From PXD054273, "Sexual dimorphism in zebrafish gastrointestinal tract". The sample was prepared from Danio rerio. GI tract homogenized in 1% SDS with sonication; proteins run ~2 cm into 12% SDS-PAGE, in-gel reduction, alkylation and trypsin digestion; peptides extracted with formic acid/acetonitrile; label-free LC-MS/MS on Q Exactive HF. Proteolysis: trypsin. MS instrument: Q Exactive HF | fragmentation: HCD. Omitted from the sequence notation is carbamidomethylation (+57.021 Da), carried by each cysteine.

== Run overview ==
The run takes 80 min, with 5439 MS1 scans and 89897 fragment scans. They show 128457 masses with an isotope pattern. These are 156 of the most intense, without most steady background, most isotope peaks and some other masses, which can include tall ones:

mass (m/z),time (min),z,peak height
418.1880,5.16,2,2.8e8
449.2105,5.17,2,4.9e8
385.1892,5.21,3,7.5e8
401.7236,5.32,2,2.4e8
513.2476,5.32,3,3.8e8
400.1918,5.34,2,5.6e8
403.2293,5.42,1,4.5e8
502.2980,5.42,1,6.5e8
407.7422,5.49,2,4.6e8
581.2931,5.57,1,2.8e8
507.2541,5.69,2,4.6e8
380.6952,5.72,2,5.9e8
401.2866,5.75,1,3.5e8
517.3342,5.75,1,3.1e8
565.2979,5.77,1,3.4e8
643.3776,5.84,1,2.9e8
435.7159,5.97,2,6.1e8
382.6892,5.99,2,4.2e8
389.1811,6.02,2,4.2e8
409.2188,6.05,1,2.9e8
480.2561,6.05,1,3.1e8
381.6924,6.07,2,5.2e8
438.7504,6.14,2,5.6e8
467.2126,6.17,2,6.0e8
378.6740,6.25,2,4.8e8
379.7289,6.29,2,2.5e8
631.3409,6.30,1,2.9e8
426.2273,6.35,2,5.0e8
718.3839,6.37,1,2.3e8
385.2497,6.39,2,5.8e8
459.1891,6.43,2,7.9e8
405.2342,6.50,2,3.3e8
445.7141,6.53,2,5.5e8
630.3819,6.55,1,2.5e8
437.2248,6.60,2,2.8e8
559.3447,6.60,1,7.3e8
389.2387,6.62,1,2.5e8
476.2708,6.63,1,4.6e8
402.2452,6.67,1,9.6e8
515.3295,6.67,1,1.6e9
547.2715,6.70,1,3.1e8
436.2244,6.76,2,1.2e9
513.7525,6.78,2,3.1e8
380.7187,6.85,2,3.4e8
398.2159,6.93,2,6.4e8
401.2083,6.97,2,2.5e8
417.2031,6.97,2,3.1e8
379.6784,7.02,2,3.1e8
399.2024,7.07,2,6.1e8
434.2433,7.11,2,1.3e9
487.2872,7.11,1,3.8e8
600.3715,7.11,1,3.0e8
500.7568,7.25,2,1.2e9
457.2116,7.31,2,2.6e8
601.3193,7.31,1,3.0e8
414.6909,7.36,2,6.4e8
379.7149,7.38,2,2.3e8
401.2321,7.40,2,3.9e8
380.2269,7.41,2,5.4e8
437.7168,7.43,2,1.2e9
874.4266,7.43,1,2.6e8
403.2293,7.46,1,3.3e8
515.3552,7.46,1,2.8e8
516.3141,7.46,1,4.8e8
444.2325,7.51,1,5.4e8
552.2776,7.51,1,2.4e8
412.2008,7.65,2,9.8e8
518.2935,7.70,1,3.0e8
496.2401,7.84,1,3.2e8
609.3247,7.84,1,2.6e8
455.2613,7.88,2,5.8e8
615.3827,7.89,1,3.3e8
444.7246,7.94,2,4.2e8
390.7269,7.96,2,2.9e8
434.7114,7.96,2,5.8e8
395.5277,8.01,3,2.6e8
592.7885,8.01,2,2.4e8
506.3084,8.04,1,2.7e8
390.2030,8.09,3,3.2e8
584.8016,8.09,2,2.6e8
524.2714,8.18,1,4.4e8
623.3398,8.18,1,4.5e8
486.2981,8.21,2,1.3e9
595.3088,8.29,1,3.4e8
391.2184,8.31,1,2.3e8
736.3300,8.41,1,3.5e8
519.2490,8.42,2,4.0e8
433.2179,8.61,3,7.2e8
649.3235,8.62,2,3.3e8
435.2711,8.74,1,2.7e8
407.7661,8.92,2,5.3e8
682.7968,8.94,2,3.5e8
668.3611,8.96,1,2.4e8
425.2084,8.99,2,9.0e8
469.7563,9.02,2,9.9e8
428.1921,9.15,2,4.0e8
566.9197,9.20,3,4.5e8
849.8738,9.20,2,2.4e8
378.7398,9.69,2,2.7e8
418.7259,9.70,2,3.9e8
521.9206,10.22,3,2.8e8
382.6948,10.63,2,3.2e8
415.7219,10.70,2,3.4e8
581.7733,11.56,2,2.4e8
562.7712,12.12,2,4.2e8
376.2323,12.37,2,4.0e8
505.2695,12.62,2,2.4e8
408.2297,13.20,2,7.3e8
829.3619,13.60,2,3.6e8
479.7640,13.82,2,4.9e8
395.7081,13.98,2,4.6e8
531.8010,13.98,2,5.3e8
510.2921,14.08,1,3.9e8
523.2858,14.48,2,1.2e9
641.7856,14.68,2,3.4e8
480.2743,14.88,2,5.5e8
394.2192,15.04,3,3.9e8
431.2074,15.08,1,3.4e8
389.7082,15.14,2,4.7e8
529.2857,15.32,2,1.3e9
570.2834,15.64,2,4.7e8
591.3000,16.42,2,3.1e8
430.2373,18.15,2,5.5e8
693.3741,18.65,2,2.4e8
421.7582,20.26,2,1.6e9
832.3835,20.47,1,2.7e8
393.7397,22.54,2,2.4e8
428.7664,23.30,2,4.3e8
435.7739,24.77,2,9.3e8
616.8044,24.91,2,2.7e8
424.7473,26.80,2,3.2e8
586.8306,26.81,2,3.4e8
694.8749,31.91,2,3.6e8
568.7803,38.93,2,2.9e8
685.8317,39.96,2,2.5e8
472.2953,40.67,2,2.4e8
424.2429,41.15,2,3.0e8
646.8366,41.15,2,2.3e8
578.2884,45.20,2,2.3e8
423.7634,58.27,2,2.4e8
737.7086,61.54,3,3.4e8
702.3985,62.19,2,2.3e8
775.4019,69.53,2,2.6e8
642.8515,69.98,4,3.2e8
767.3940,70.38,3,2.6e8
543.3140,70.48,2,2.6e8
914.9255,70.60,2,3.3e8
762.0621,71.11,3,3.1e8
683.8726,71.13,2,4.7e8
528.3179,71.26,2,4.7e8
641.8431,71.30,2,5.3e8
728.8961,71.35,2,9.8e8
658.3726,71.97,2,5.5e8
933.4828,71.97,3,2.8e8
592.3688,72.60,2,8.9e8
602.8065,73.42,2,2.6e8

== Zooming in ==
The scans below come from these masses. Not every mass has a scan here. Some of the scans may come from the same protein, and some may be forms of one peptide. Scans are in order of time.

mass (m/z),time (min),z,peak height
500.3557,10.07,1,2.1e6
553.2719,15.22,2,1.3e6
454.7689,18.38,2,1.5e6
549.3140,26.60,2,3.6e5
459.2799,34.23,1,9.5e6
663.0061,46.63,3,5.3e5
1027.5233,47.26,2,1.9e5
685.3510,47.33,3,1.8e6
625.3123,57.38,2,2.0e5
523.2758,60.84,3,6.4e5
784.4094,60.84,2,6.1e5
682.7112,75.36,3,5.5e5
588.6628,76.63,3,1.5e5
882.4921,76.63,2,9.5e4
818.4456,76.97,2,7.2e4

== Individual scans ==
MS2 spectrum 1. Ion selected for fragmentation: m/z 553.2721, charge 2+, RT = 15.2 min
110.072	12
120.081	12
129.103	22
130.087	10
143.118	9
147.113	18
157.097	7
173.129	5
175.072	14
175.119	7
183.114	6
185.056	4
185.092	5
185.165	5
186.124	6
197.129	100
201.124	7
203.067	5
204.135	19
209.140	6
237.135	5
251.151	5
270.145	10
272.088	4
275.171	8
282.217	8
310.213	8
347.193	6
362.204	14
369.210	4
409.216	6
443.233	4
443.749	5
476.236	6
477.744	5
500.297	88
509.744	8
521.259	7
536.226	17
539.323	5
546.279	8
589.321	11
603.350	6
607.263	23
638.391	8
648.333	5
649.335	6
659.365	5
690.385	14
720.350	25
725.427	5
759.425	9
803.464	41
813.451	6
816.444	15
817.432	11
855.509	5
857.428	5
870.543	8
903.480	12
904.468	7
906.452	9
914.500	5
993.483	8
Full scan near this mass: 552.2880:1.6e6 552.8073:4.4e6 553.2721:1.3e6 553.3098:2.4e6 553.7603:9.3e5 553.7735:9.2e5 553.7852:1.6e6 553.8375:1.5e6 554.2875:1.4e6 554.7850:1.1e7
Fragment ions:
- 147.113: y1 +K
- 347.193: y3 +AE
- 476.236: y4 +E
- 589.321: y5 +I
- 759.425: y7 +GI
- 816.444: y8 +G
- 903.480: y9 +S
- 203.067: b2 +DS
- 129.103: y1-H2O
- 130.087: y1-NH3
- 185.056: b2-H2O
- 272.088: b3-H2O
- 175.072: a2
Rank 1: DSSGGIIEAEK, probability 99%
From: Protocadherin Fat 1 (LOC103908636, A0A8M9Q7F8)

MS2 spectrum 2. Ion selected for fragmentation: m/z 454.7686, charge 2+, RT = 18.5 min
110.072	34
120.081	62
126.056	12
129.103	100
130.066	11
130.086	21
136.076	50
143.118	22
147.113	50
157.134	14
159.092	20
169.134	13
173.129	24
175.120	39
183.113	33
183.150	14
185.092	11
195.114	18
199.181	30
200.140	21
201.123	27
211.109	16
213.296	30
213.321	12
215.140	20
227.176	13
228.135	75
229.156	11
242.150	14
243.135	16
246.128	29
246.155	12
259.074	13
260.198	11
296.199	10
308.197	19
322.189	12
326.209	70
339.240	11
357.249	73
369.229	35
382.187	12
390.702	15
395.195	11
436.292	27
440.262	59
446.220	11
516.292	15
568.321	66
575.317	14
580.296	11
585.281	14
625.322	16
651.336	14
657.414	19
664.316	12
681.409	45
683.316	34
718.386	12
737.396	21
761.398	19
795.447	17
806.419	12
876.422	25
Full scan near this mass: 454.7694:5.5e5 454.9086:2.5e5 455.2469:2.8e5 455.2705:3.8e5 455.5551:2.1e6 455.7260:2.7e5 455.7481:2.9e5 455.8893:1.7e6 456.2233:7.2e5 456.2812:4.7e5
Fragment ions:
- 147.113: y1 +K
- 568.321: y5
- 681.409: y6 +L
- 795.447: y7 +N
- 228.135: b2 +IN
- 129.103: y1-H2O
- 130.086: y1-NH3
- 211.109: b2-NH3
- 200.140: a2
- 110.072: Imm-H
Rank 1: INLHQVGK, probability 70%; alternatively none of these, probability 30%
From: Glyoxalase domain-containing protein 5 (glod5, Q502D1), if the peptide is right

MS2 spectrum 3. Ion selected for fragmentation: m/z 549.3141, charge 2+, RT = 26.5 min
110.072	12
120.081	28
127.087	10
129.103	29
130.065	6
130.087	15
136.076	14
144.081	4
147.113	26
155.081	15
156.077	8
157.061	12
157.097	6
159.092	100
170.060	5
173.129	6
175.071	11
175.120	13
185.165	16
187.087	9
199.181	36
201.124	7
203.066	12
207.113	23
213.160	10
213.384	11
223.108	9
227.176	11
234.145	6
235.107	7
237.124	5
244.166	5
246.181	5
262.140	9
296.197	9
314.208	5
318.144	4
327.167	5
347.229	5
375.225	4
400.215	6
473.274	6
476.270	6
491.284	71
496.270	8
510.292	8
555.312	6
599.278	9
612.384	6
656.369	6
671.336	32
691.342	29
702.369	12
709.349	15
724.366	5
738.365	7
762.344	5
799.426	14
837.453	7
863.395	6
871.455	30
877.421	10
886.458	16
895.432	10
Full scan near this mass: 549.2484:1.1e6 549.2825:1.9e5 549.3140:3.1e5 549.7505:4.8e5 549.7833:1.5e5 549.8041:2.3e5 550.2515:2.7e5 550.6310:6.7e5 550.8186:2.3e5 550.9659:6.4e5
Fragment ions:
- 147.113: y1 +K
- 244.166: y2 +P
- 671.336: y6
- 871.455: y8 +SI
- 227.176: b2 +II
- 314.208: b3 +S
- 129.103: y1-H2O
- 130.087: y1-NH3
- 327.167: y6-H2O(2+)
- 296.197: b3-H2O
- 199.181: a2
Rank 1: IISIPENSPK, probability 99%
From: Protocadherin Fat 1 (LOC103908636, A0A8M9Q7F8)

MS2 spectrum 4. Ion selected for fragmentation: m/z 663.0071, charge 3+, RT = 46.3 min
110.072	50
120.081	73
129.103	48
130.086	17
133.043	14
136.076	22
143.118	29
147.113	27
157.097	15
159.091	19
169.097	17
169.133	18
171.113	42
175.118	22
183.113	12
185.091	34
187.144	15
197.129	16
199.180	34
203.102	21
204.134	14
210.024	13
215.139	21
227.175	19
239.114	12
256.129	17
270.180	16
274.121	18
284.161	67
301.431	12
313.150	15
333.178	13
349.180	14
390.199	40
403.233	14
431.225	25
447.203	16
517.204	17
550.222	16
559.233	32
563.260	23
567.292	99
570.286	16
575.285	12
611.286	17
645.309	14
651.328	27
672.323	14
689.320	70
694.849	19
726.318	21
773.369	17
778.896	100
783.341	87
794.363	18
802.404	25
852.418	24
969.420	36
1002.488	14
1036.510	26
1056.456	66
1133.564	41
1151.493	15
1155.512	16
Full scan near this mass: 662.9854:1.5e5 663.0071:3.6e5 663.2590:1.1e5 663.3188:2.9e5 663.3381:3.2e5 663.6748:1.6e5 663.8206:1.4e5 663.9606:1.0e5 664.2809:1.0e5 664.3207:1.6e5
Fragment ions:
- 175.118: y1 +R
- 349.180: y3 +SS
- 689.320: y6 +PQD
- 802.404: y7 +L
- 1036.510: y9 +PH
- 1133.564: y10 +P
- 567.292: y10(2+)
- 651.328: y12(2+) +PA
- 694.849: y13(2+) +S
- 778.896: y15(2+) +PA
- 852.418: y16(2+) +F
- 185.091: b2 +SP
- 284.161: b3 +V
- 431.225: b4 +F
- 157.097: a2
- 403.233: a4
- 169.097: int PA
- 169.133: int PV-CO
- 197.129: int PV
- 256.129: int PAS
- 110.072: Imm-H
- 120.081: Imm-F
Rank 1: SPVFPASPAPPHLPQDSSR, probability 99%
From: Ubiquitin-conjugating enzyme E2 J1 (ube2j1, Q6P7Y0)

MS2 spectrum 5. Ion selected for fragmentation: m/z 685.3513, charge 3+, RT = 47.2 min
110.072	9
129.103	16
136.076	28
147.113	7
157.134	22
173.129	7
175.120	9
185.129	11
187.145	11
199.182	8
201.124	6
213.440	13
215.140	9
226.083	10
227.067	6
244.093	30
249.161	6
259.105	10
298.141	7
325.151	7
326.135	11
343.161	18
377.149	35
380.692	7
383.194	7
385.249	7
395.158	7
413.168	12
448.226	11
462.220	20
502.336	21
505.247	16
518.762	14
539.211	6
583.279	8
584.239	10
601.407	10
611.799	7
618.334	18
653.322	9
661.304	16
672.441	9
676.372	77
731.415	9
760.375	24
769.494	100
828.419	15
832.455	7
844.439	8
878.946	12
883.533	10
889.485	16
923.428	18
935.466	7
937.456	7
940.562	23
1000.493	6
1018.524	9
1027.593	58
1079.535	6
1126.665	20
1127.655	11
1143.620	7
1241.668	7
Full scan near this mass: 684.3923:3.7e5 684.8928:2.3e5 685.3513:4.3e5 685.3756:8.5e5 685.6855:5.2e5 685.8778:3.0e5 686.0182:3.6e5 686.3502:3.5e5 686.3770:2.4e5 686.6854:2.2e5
Fragment ions:
- 377.149: y3 +PNM[+15.9949]
- 505.247: y4 +K
- 618.334: y5 +L
- 731.415: y6 +L
- 832.455: y7 +T
- 889.485: y8 +G
- 1018.524: y9 +E
- 935.466: y16(2+)
- 185.129: b2 +AL
- 661.304: b6
- 760.375: b7 +V
- 380.692: b7(2+)
- 923.428: b8 +Y
- 462.220: b8(2+)
- 518.762: b9(2+) +L
- 583.279: b10(2+) +E
- 611.799: b11(2+) +G
- 653.322: b12-H2O(2+)
- 157.134: a2
- 110.072: Imm-H
- 136.076: Imm-Y
Rank 1: ALSDHHVYLEGTLLKPNM[+15.9949], probability 75%; alternatively ALSDHHVYLEGTLLKP[+15.9949]NM, probability 20%
From: Fructose-bisphosphate aldolase B (aldob, Q8JH71) (or a close relative)

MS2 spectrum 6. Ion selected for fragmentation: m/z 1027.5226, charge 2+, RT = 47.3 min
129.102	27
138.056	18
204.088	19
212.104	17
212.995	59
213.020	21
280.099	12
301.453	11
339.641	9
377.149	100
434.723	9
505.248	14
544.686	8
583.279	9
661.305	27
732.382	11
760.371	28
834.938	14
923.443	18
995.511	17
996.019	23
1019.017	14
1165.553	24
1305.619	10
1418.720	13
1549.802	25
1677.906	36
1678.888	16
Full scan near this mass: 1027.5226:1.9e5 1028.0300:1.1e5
Fragment ions:
- 280.099: y2 +NM[+15.9949]
- 377.149: y3 +P
- 505.248: y4 +K
- 661.305: b6
- 760.371: b7 +V
- 923.443: b8 +Y
- 1165.553: b10 +LE
- 583.279: b10(2+)
- 1549.802: b14
- 1677.906: b15 +K
- 1305.619: b12-H2O
- 1418.720: b13-H2O
- 732.382: a7
- 1019.017: parent-NH3(2+)
- 212.104: int PN
Rank 1: ALSDHHVYLEGTLLKPNM[+15.9949], probability 55%; alternatively ALSDHHVYLEGTLLKP[+15.9949]NM, probability 30%
From: Fructose-bisphosphate aldolase B (aldob, Q8JH71) (or a close relative)

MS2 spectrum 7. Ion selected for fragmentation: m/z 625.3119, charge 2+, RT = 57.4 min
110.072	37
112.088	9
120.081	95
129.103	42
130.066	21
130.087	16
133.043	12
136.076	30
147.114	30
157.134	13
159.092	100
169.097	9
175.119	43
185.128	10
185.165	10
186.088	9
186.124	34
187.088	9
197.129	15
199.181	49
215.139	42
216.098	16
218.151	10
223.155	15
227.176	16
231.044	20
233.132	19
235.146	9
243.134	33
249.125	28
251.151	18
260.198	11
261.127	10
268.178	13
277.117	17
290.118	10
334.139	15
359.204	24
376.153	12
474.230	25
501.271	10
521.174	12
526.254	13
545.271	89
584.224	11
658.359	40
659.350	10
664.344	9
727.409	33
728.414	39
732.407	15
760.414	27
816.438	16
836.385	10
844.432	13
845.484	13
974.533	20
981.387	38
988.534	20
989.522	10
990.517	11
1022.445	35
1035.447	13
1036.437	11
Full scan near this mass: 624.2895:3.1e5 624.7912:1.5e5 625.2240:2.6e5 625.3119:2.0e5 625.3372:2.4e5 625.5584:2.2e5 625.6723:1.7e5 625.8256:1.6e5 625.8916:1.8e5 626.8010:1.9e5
Fragment ions:
- 147.114: y1 +K
- 526.254: y4 +YES
- 836.385: y6 +FY
- 1022.445: y8 +DA
- 227.176: b2 +LL
- 129.103: y1-H2O
- 130.087: y1-NH3
- 199.181: a2
- 120.081: Imm-F
- 136.076: Imm-Y
Rank 1: LLDAFYYESK at M+1, probability 55%; alternatively none of these, probability 45%
From: non-specific serine/threonine protein kinase (slka, F1Q5H3), if the peptide is right

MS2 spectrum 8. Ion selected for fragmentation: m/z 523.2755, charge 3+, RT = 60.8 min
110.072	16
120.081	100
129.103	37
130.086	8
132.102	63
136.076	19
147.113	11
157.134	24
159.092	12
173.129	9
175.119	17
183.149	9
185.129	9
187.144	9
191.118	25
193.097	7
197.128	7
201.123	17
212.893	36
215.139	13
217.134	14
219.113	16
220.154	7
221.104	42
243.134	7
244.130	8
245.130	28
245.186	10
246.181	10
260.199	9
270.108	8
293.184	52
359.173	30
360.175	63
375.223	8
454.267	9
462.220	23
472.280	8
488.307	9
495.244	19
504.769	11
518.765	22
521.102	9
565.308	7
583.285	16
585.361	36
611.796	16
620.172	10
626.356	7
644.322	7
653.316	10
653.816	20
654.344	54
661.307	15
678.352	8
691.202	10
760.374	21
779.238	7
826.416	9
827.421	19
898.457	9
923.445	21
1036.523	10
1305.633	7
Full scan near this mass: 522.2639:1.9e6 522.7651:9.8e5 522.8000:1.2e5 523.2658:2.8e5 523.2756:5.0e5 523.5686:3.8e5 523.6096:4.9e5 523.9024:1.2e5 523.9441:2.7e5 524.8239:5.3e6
Fragment ions:
- 132.102: y1 +L
- 245.186: y2 +L
- 185.129: b2 +AL
- 661.307: b6
- 760.374: b7 +V
- 923.445: b8 +Y
- 462.220: b8(2+)
- 1036.523: b9 +L
- 518.765: b9(2+)
- 583.285: b10(2+) +E
- 611.796: b11(2+) +G
- 1305.633: b12-H2O
- 653.316: b12-H2O(2+)
- 157.134: a2
- 110.072: Imm-H
- 136.076: Imm-Y
Rank 1: ALSDHHVYLEGTLL, probability 99%
From: Fructose-bisphosphate aldolase B (aldob, Q8JH71) (or a close relative)

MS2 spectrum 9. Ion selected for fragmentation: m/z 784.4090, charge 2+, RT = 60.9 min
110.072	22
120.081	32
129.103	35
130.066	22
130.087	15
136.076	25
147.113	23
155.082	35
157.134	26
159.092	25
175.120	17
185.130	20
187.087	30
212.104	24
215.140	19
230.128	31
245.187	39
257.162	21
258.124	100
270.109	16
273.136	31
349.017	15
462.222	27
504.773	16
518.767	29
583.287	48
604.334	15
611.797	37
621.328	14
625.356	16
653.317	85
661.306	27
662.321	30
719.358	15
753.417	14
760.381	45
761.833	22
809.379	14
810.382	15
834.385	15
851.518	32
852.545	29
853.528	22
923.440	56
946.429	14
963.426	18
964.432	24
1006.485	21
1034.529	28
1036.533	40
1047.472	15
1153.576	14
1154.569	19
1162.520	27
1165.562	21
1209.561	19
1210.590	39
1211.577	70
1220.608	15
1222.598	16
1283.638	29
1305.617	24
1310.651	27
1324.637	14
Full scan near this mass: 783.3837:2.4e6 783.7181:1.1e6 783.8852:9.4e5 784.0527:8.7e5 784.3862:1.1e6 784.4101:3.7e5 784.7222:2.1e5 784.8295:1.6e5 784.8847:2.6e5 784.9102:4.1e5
The same neutral mass as scan 8, in a different charge state and at about the same time. The peaks in common include that scan's b7, b8, b8(2+), b9, b9(2+), b10(2+), b11(2+) and y2.
Fragment ions:
- 245.187: y2 +LL
- 185.130: b2 +AL
- 661.306: b6
- 760.381: b7 +V
- 923.440: b8 +Y
- 462.222: b8(2+)
- 1036.533: b9 +L
- 518.767: b9(2+)
- 1165.562: b10 +E
- 583.287: b10(2+)
- 1222.598: b11 +G
- 611.797: b11(2+)
- 662.321: b12(2+) +T
- 1305.617: b12-H2O
- 653.317: b12-H2O(2+)
- 157.134: a2
- 110.072: Imm-H
- 136.076: Imm-Y
Rank 1: ALSDHHVYLEGTLL, probability 99%
From: Fructose-bisphosphate aldolase B (aldob, Q8JH71) (or a close relative)

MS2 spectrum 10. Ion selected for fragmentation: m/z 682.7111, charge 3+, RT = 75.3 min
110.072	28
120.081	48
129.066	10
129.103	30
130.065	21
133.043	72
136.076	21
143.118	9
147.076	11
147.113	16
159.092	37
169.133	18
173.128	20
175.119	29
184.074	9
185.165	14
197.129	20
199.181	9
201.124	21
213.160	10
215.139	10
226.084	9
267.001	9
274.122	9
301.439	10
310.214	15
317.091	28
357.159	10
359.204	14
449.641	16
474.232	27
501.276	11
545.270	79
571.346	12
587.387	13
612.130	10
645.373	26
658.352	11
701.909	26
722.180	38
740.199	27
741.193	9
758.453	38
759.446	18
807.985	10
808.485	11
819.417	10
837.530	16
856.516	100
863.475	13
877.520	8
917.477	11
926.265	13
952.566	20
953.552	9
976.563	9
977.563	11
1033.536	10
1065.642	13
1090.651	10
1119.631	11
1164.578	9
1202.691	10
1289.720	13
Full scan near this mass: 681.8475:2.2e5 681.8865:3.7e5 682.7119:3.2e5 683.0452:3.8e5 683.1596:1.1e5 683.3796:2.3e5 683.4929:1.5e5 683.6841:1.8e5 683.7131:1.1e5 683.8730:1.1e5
Fragment ions:
- 175.119: y1 +R
- 587.387: y5
- 837.530: y7 +HL
- 952.566: y8 +D
- 1065.642: y9 +L
- 1202.691: y10 +H
- 1289.720: y11 +S
- 645.373: y11(2+)
- 701.909: y12(2+) +I
- 758.453: y13(2+) +L
- 807.985: y14(2+) +V
- 856.516: y15(2+) +P
- 571.346: y15(3+)
- 317.091: b3-H2O
- 147.076: a2
- 310.214: int PVL
- 357.159: int CPV
- 110.072: Imm-H
- 133.043: Imm-C(cam)
- 808.485: y14(2+)+i
Rank 1: SSCPVLISHLDHLVLTVR, probability 99%
From: Glyoxalase domain-containing protein 5 (glod5, Q502D1)

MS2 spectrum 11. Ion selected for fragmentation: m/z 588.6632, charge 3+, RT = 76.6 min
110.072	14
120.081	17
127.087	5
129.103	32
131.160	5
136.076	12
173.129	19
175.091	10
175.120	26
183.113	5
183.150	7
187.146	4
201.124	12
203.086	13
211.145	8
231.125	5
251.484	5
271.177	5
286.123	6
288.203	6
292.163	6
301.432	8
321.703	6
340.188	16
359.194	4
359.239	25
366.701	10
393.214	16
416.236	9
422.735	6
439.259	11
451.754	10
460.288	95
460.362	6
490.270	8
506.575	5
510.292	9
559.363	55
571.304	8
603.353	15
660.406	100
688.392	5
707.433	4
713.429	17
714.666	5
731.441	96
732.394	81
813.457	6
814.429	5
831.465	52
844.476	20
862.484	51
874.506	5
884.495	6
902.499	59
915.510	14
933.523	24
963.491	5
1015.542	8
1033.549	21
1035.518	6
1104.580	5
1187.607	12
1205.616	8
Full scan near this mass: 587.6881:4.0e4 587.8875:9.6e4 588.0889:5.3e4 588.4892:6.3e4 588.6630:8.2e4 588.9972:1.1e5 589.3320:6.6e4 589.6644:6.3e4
Fragment ions:
- 175.120: y1 +R
- 288.203: y2 +L
- 359.239: y3 +A
- 460.288: y4 +T
- 559.363: y5 +V
- 660.406: y6 +T
- 731.441: y7 +A
- 862.484: y8 +M
- 933.523: y9 +A
- 292.163: b2 +KY
- 393.214: b3 +T
- 490.270: b4 +P
- 603.353: b5 +L
- 732.394: b6 +E
- 366.701: b6(2+)
- 831.465: b7 +V
- 416.236: b7(2+)
- 902.499: b8 +A
- 451.754: b8(2+)
- 1033.549: b9 +M
- 1104.580: b10 +A
- 1205.616: b11 +T
- 271.177: y2-NH3
- 321.703: y6-H2O(2+)
- 713.429: y7-H2O
- 844.476: y8-H2O
- 422.735: y8-H2O(2+)
- 915.510: y9-H2O
- 813.457: b7-H2O
- 814.429: b7-NH3
- 884.495: b8-H2O
- 1015.542: b9-H2O
- 1187.607: b11-H2O
- 874.506: a8
- 173.129: int TV-CO
- 175.091: int AM-CO
- 183.113: int TV-H2O
- 183.150: int PL-CO
- 201.124: int TV
- 203.086: int AM
- 211.145: int PL
- 340.188: int PLE
- 439.259: int PLEV
- 510.292: int PLEVA
- 136.076: Imm-Y
Rank 1: KYTPLEVAMATVTALR, probability 99%
From: Fructose-bisphosphate aldolase B (aldob, Q8JH71)

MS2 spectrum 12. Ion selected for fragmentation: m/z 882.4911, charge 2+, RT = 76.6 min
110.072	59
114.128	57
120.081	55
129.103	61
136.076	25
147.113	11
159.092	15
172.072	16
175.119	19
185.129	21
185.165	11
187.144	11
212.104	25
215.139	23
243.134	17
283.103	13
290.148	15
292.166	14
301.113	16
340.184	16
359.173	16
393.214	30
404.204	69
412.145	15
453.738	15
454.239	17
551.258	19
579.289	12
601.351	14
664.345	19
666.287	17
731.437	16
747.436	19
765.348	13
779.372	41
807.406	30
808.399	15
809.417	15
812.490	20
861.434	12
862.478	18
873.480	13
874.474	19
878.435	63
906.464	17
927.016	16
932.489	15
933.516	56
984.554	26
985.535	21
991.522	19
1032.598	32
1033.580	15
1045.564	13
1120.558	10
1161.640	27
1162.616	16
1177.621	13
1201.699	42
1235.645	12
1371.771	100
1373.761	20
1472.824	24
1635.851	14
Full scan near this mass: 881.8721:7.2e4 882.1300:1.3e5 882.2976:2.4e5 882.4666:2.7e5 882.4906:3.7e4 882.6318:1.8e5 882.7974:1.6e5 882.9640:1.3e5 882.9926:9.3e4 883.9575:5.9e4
The same neutral mass as scan 11, at another charge and at about the same time. Recurring here: scan 11's b2, b3, y1, y7, y8 and y9.
Fragment ions:
- 175.119: y1 +R
- 731.437: y7
- 862.478: y8 +M
- 933.516: y9 +A
- 1032.598: y10 +V
- 1161.640: y11 +E
- 1371.771: y13 +PL
- 1472.824: y14 +T
- 1635.851: y15 +Y
- 292.166: b2 +KY
- 393.214: b3 +T
- 873.480: parent-H2O(2+)
- 136.076: Imm-Y
Rank 1: KYTPLEVAMATVTALR, probability 99%
From: Fructose-bisphosphate aldolase B (aldob, Q8JH71)

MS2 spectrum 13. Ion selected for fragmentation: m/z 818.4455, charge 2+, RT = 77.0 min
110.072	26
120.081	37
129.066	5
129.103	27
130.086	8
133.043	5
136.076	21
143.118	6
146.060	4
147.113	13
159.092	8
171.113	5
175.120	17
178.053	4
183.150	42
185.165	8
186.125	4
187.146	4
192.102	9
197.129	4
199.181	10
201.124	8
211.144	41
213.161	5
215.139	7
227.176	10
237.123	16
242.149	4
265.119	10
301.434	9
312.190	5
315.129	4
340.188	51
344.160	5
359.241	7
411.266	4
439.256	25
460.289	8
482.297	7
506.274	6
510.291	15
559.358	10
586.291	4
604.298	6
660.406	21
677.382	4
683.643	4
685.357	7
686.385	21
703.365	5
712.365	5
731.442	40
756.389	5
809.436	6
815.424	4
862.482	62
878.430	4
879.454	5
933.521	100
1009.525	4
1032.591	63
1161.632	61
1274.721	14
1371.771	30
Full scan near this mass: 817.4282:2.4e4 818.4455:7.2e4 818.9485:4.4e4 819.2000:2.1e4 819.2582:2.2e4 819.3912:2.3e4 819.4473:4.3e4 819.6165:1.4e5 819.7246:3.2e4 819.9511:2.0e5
Against scan 12, the neutral mass is about 128.09 Da lighter. Shared peaks include that scan's y1, y7, y8, y9, y10, y11 and y13. Shifted by that mass: that scan's b3 to 265.119 (b2 here).
Fragment ions:
- 175.120: y1 +R
- 359.241: y3 +AL
- 460.289: y4 +T
- 559.358: y5 +V
- 660.406: y6 +T
- 731.442: y7 +A
- 862.482: y8 +M
- 933.521: y9 +A
- 1032.591: y10 +V
- 1161.632: y11 +E
- 1274.721: y12 +L
- 1371.771: y13 +P
- 686.385: y13(2+)
- 265.119: b2 +YT
- 604.298: b5 +PLE
- 703.365: b6 +V
- 677.382: y13-H2O(2+)
- 344.160: b3-H2O
- 586.291: b5-H2O
- 685.357: b6-H2O
- 756.389: b7-H2O
- 237.123: a2
- 809.436: parent-H2O(2+)
- 143.118: int VA-CO
- 171.113: int VA
- 183.150: int PL-CO
- 201.124: int TV
- 211.144: int PL
- 312.190: int TPL
- 340.188: int PLE
- 439.256: int PLEV
- 510.291: int PLEVA
- 136.076: Imm-Y
Rank 1: YTPLEVAMATVTALR, probability 99%
From: Fructose-bisphosphate aldolase B (aldob, Q8JH71)

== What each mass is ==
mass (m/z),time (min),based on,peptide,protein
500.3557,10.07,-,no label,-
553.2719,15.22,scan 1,DSSGGIIEAEK,Protocadherin Fat 1 (A0A8M9Q7F8)
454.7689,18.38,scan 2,INLHQVGK (uncertain),"glod5, if the peptide is right"
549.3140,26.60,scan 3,IISIPENSPK,Protocadherin Fat 1 (A0A8M9Q7F8)
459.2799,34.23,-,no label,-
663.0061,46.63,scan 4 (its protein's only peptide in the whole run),SPVFPASPAPPHLPQDSSR,ube2j1 (rests on one peptide)
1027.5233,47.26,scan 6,ALSDHHVYLEGTLLKPNM[+15.9949] (site uncertain),aldob (or a close relative)
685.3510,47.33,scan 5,ALSDHHVYLEGTLLKPNM[+15.9949] (site uncertain),aldob (or a close relative)
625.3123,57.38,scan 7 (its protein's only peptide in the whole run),LLDAFYYESK at M+1 (uncertain),"slka, if the peptide is right (rests on one peptide)"
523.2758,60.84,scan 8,ALSDHHVYLEGTLL,aldob (or a close relative)
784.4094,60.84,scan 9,ALSDHHVYLEGTLL,aldob (or a close relative)
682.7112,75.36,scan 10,SSCPVLISHLDHLVLTVR,glod5
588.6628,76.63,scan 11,KYTPLEVAMATVTALR,aldob
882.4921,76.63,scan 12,KYTPLEVAMATVTALR,aldob
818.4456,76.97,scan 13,YTPLEVAMATVTALR,aldob

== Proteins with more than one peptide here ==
- Scans 1 and 3: 2 peptides of Protocadherin Fat 1 (LOC103908636, A0A8M9Q7F8). These scans cover residues 355-364 and 1438-1448 of its 1579 residues.
- Scans 5, 6, 8, 9, 11, 12 and 13: 4 peptides of Fructose-bisphosphate aldolase B (aldob, Q8JH71). These scans cover residues 216-233 and 243-258 of its 364 residues. 2 of the peptides could also come from a close relative.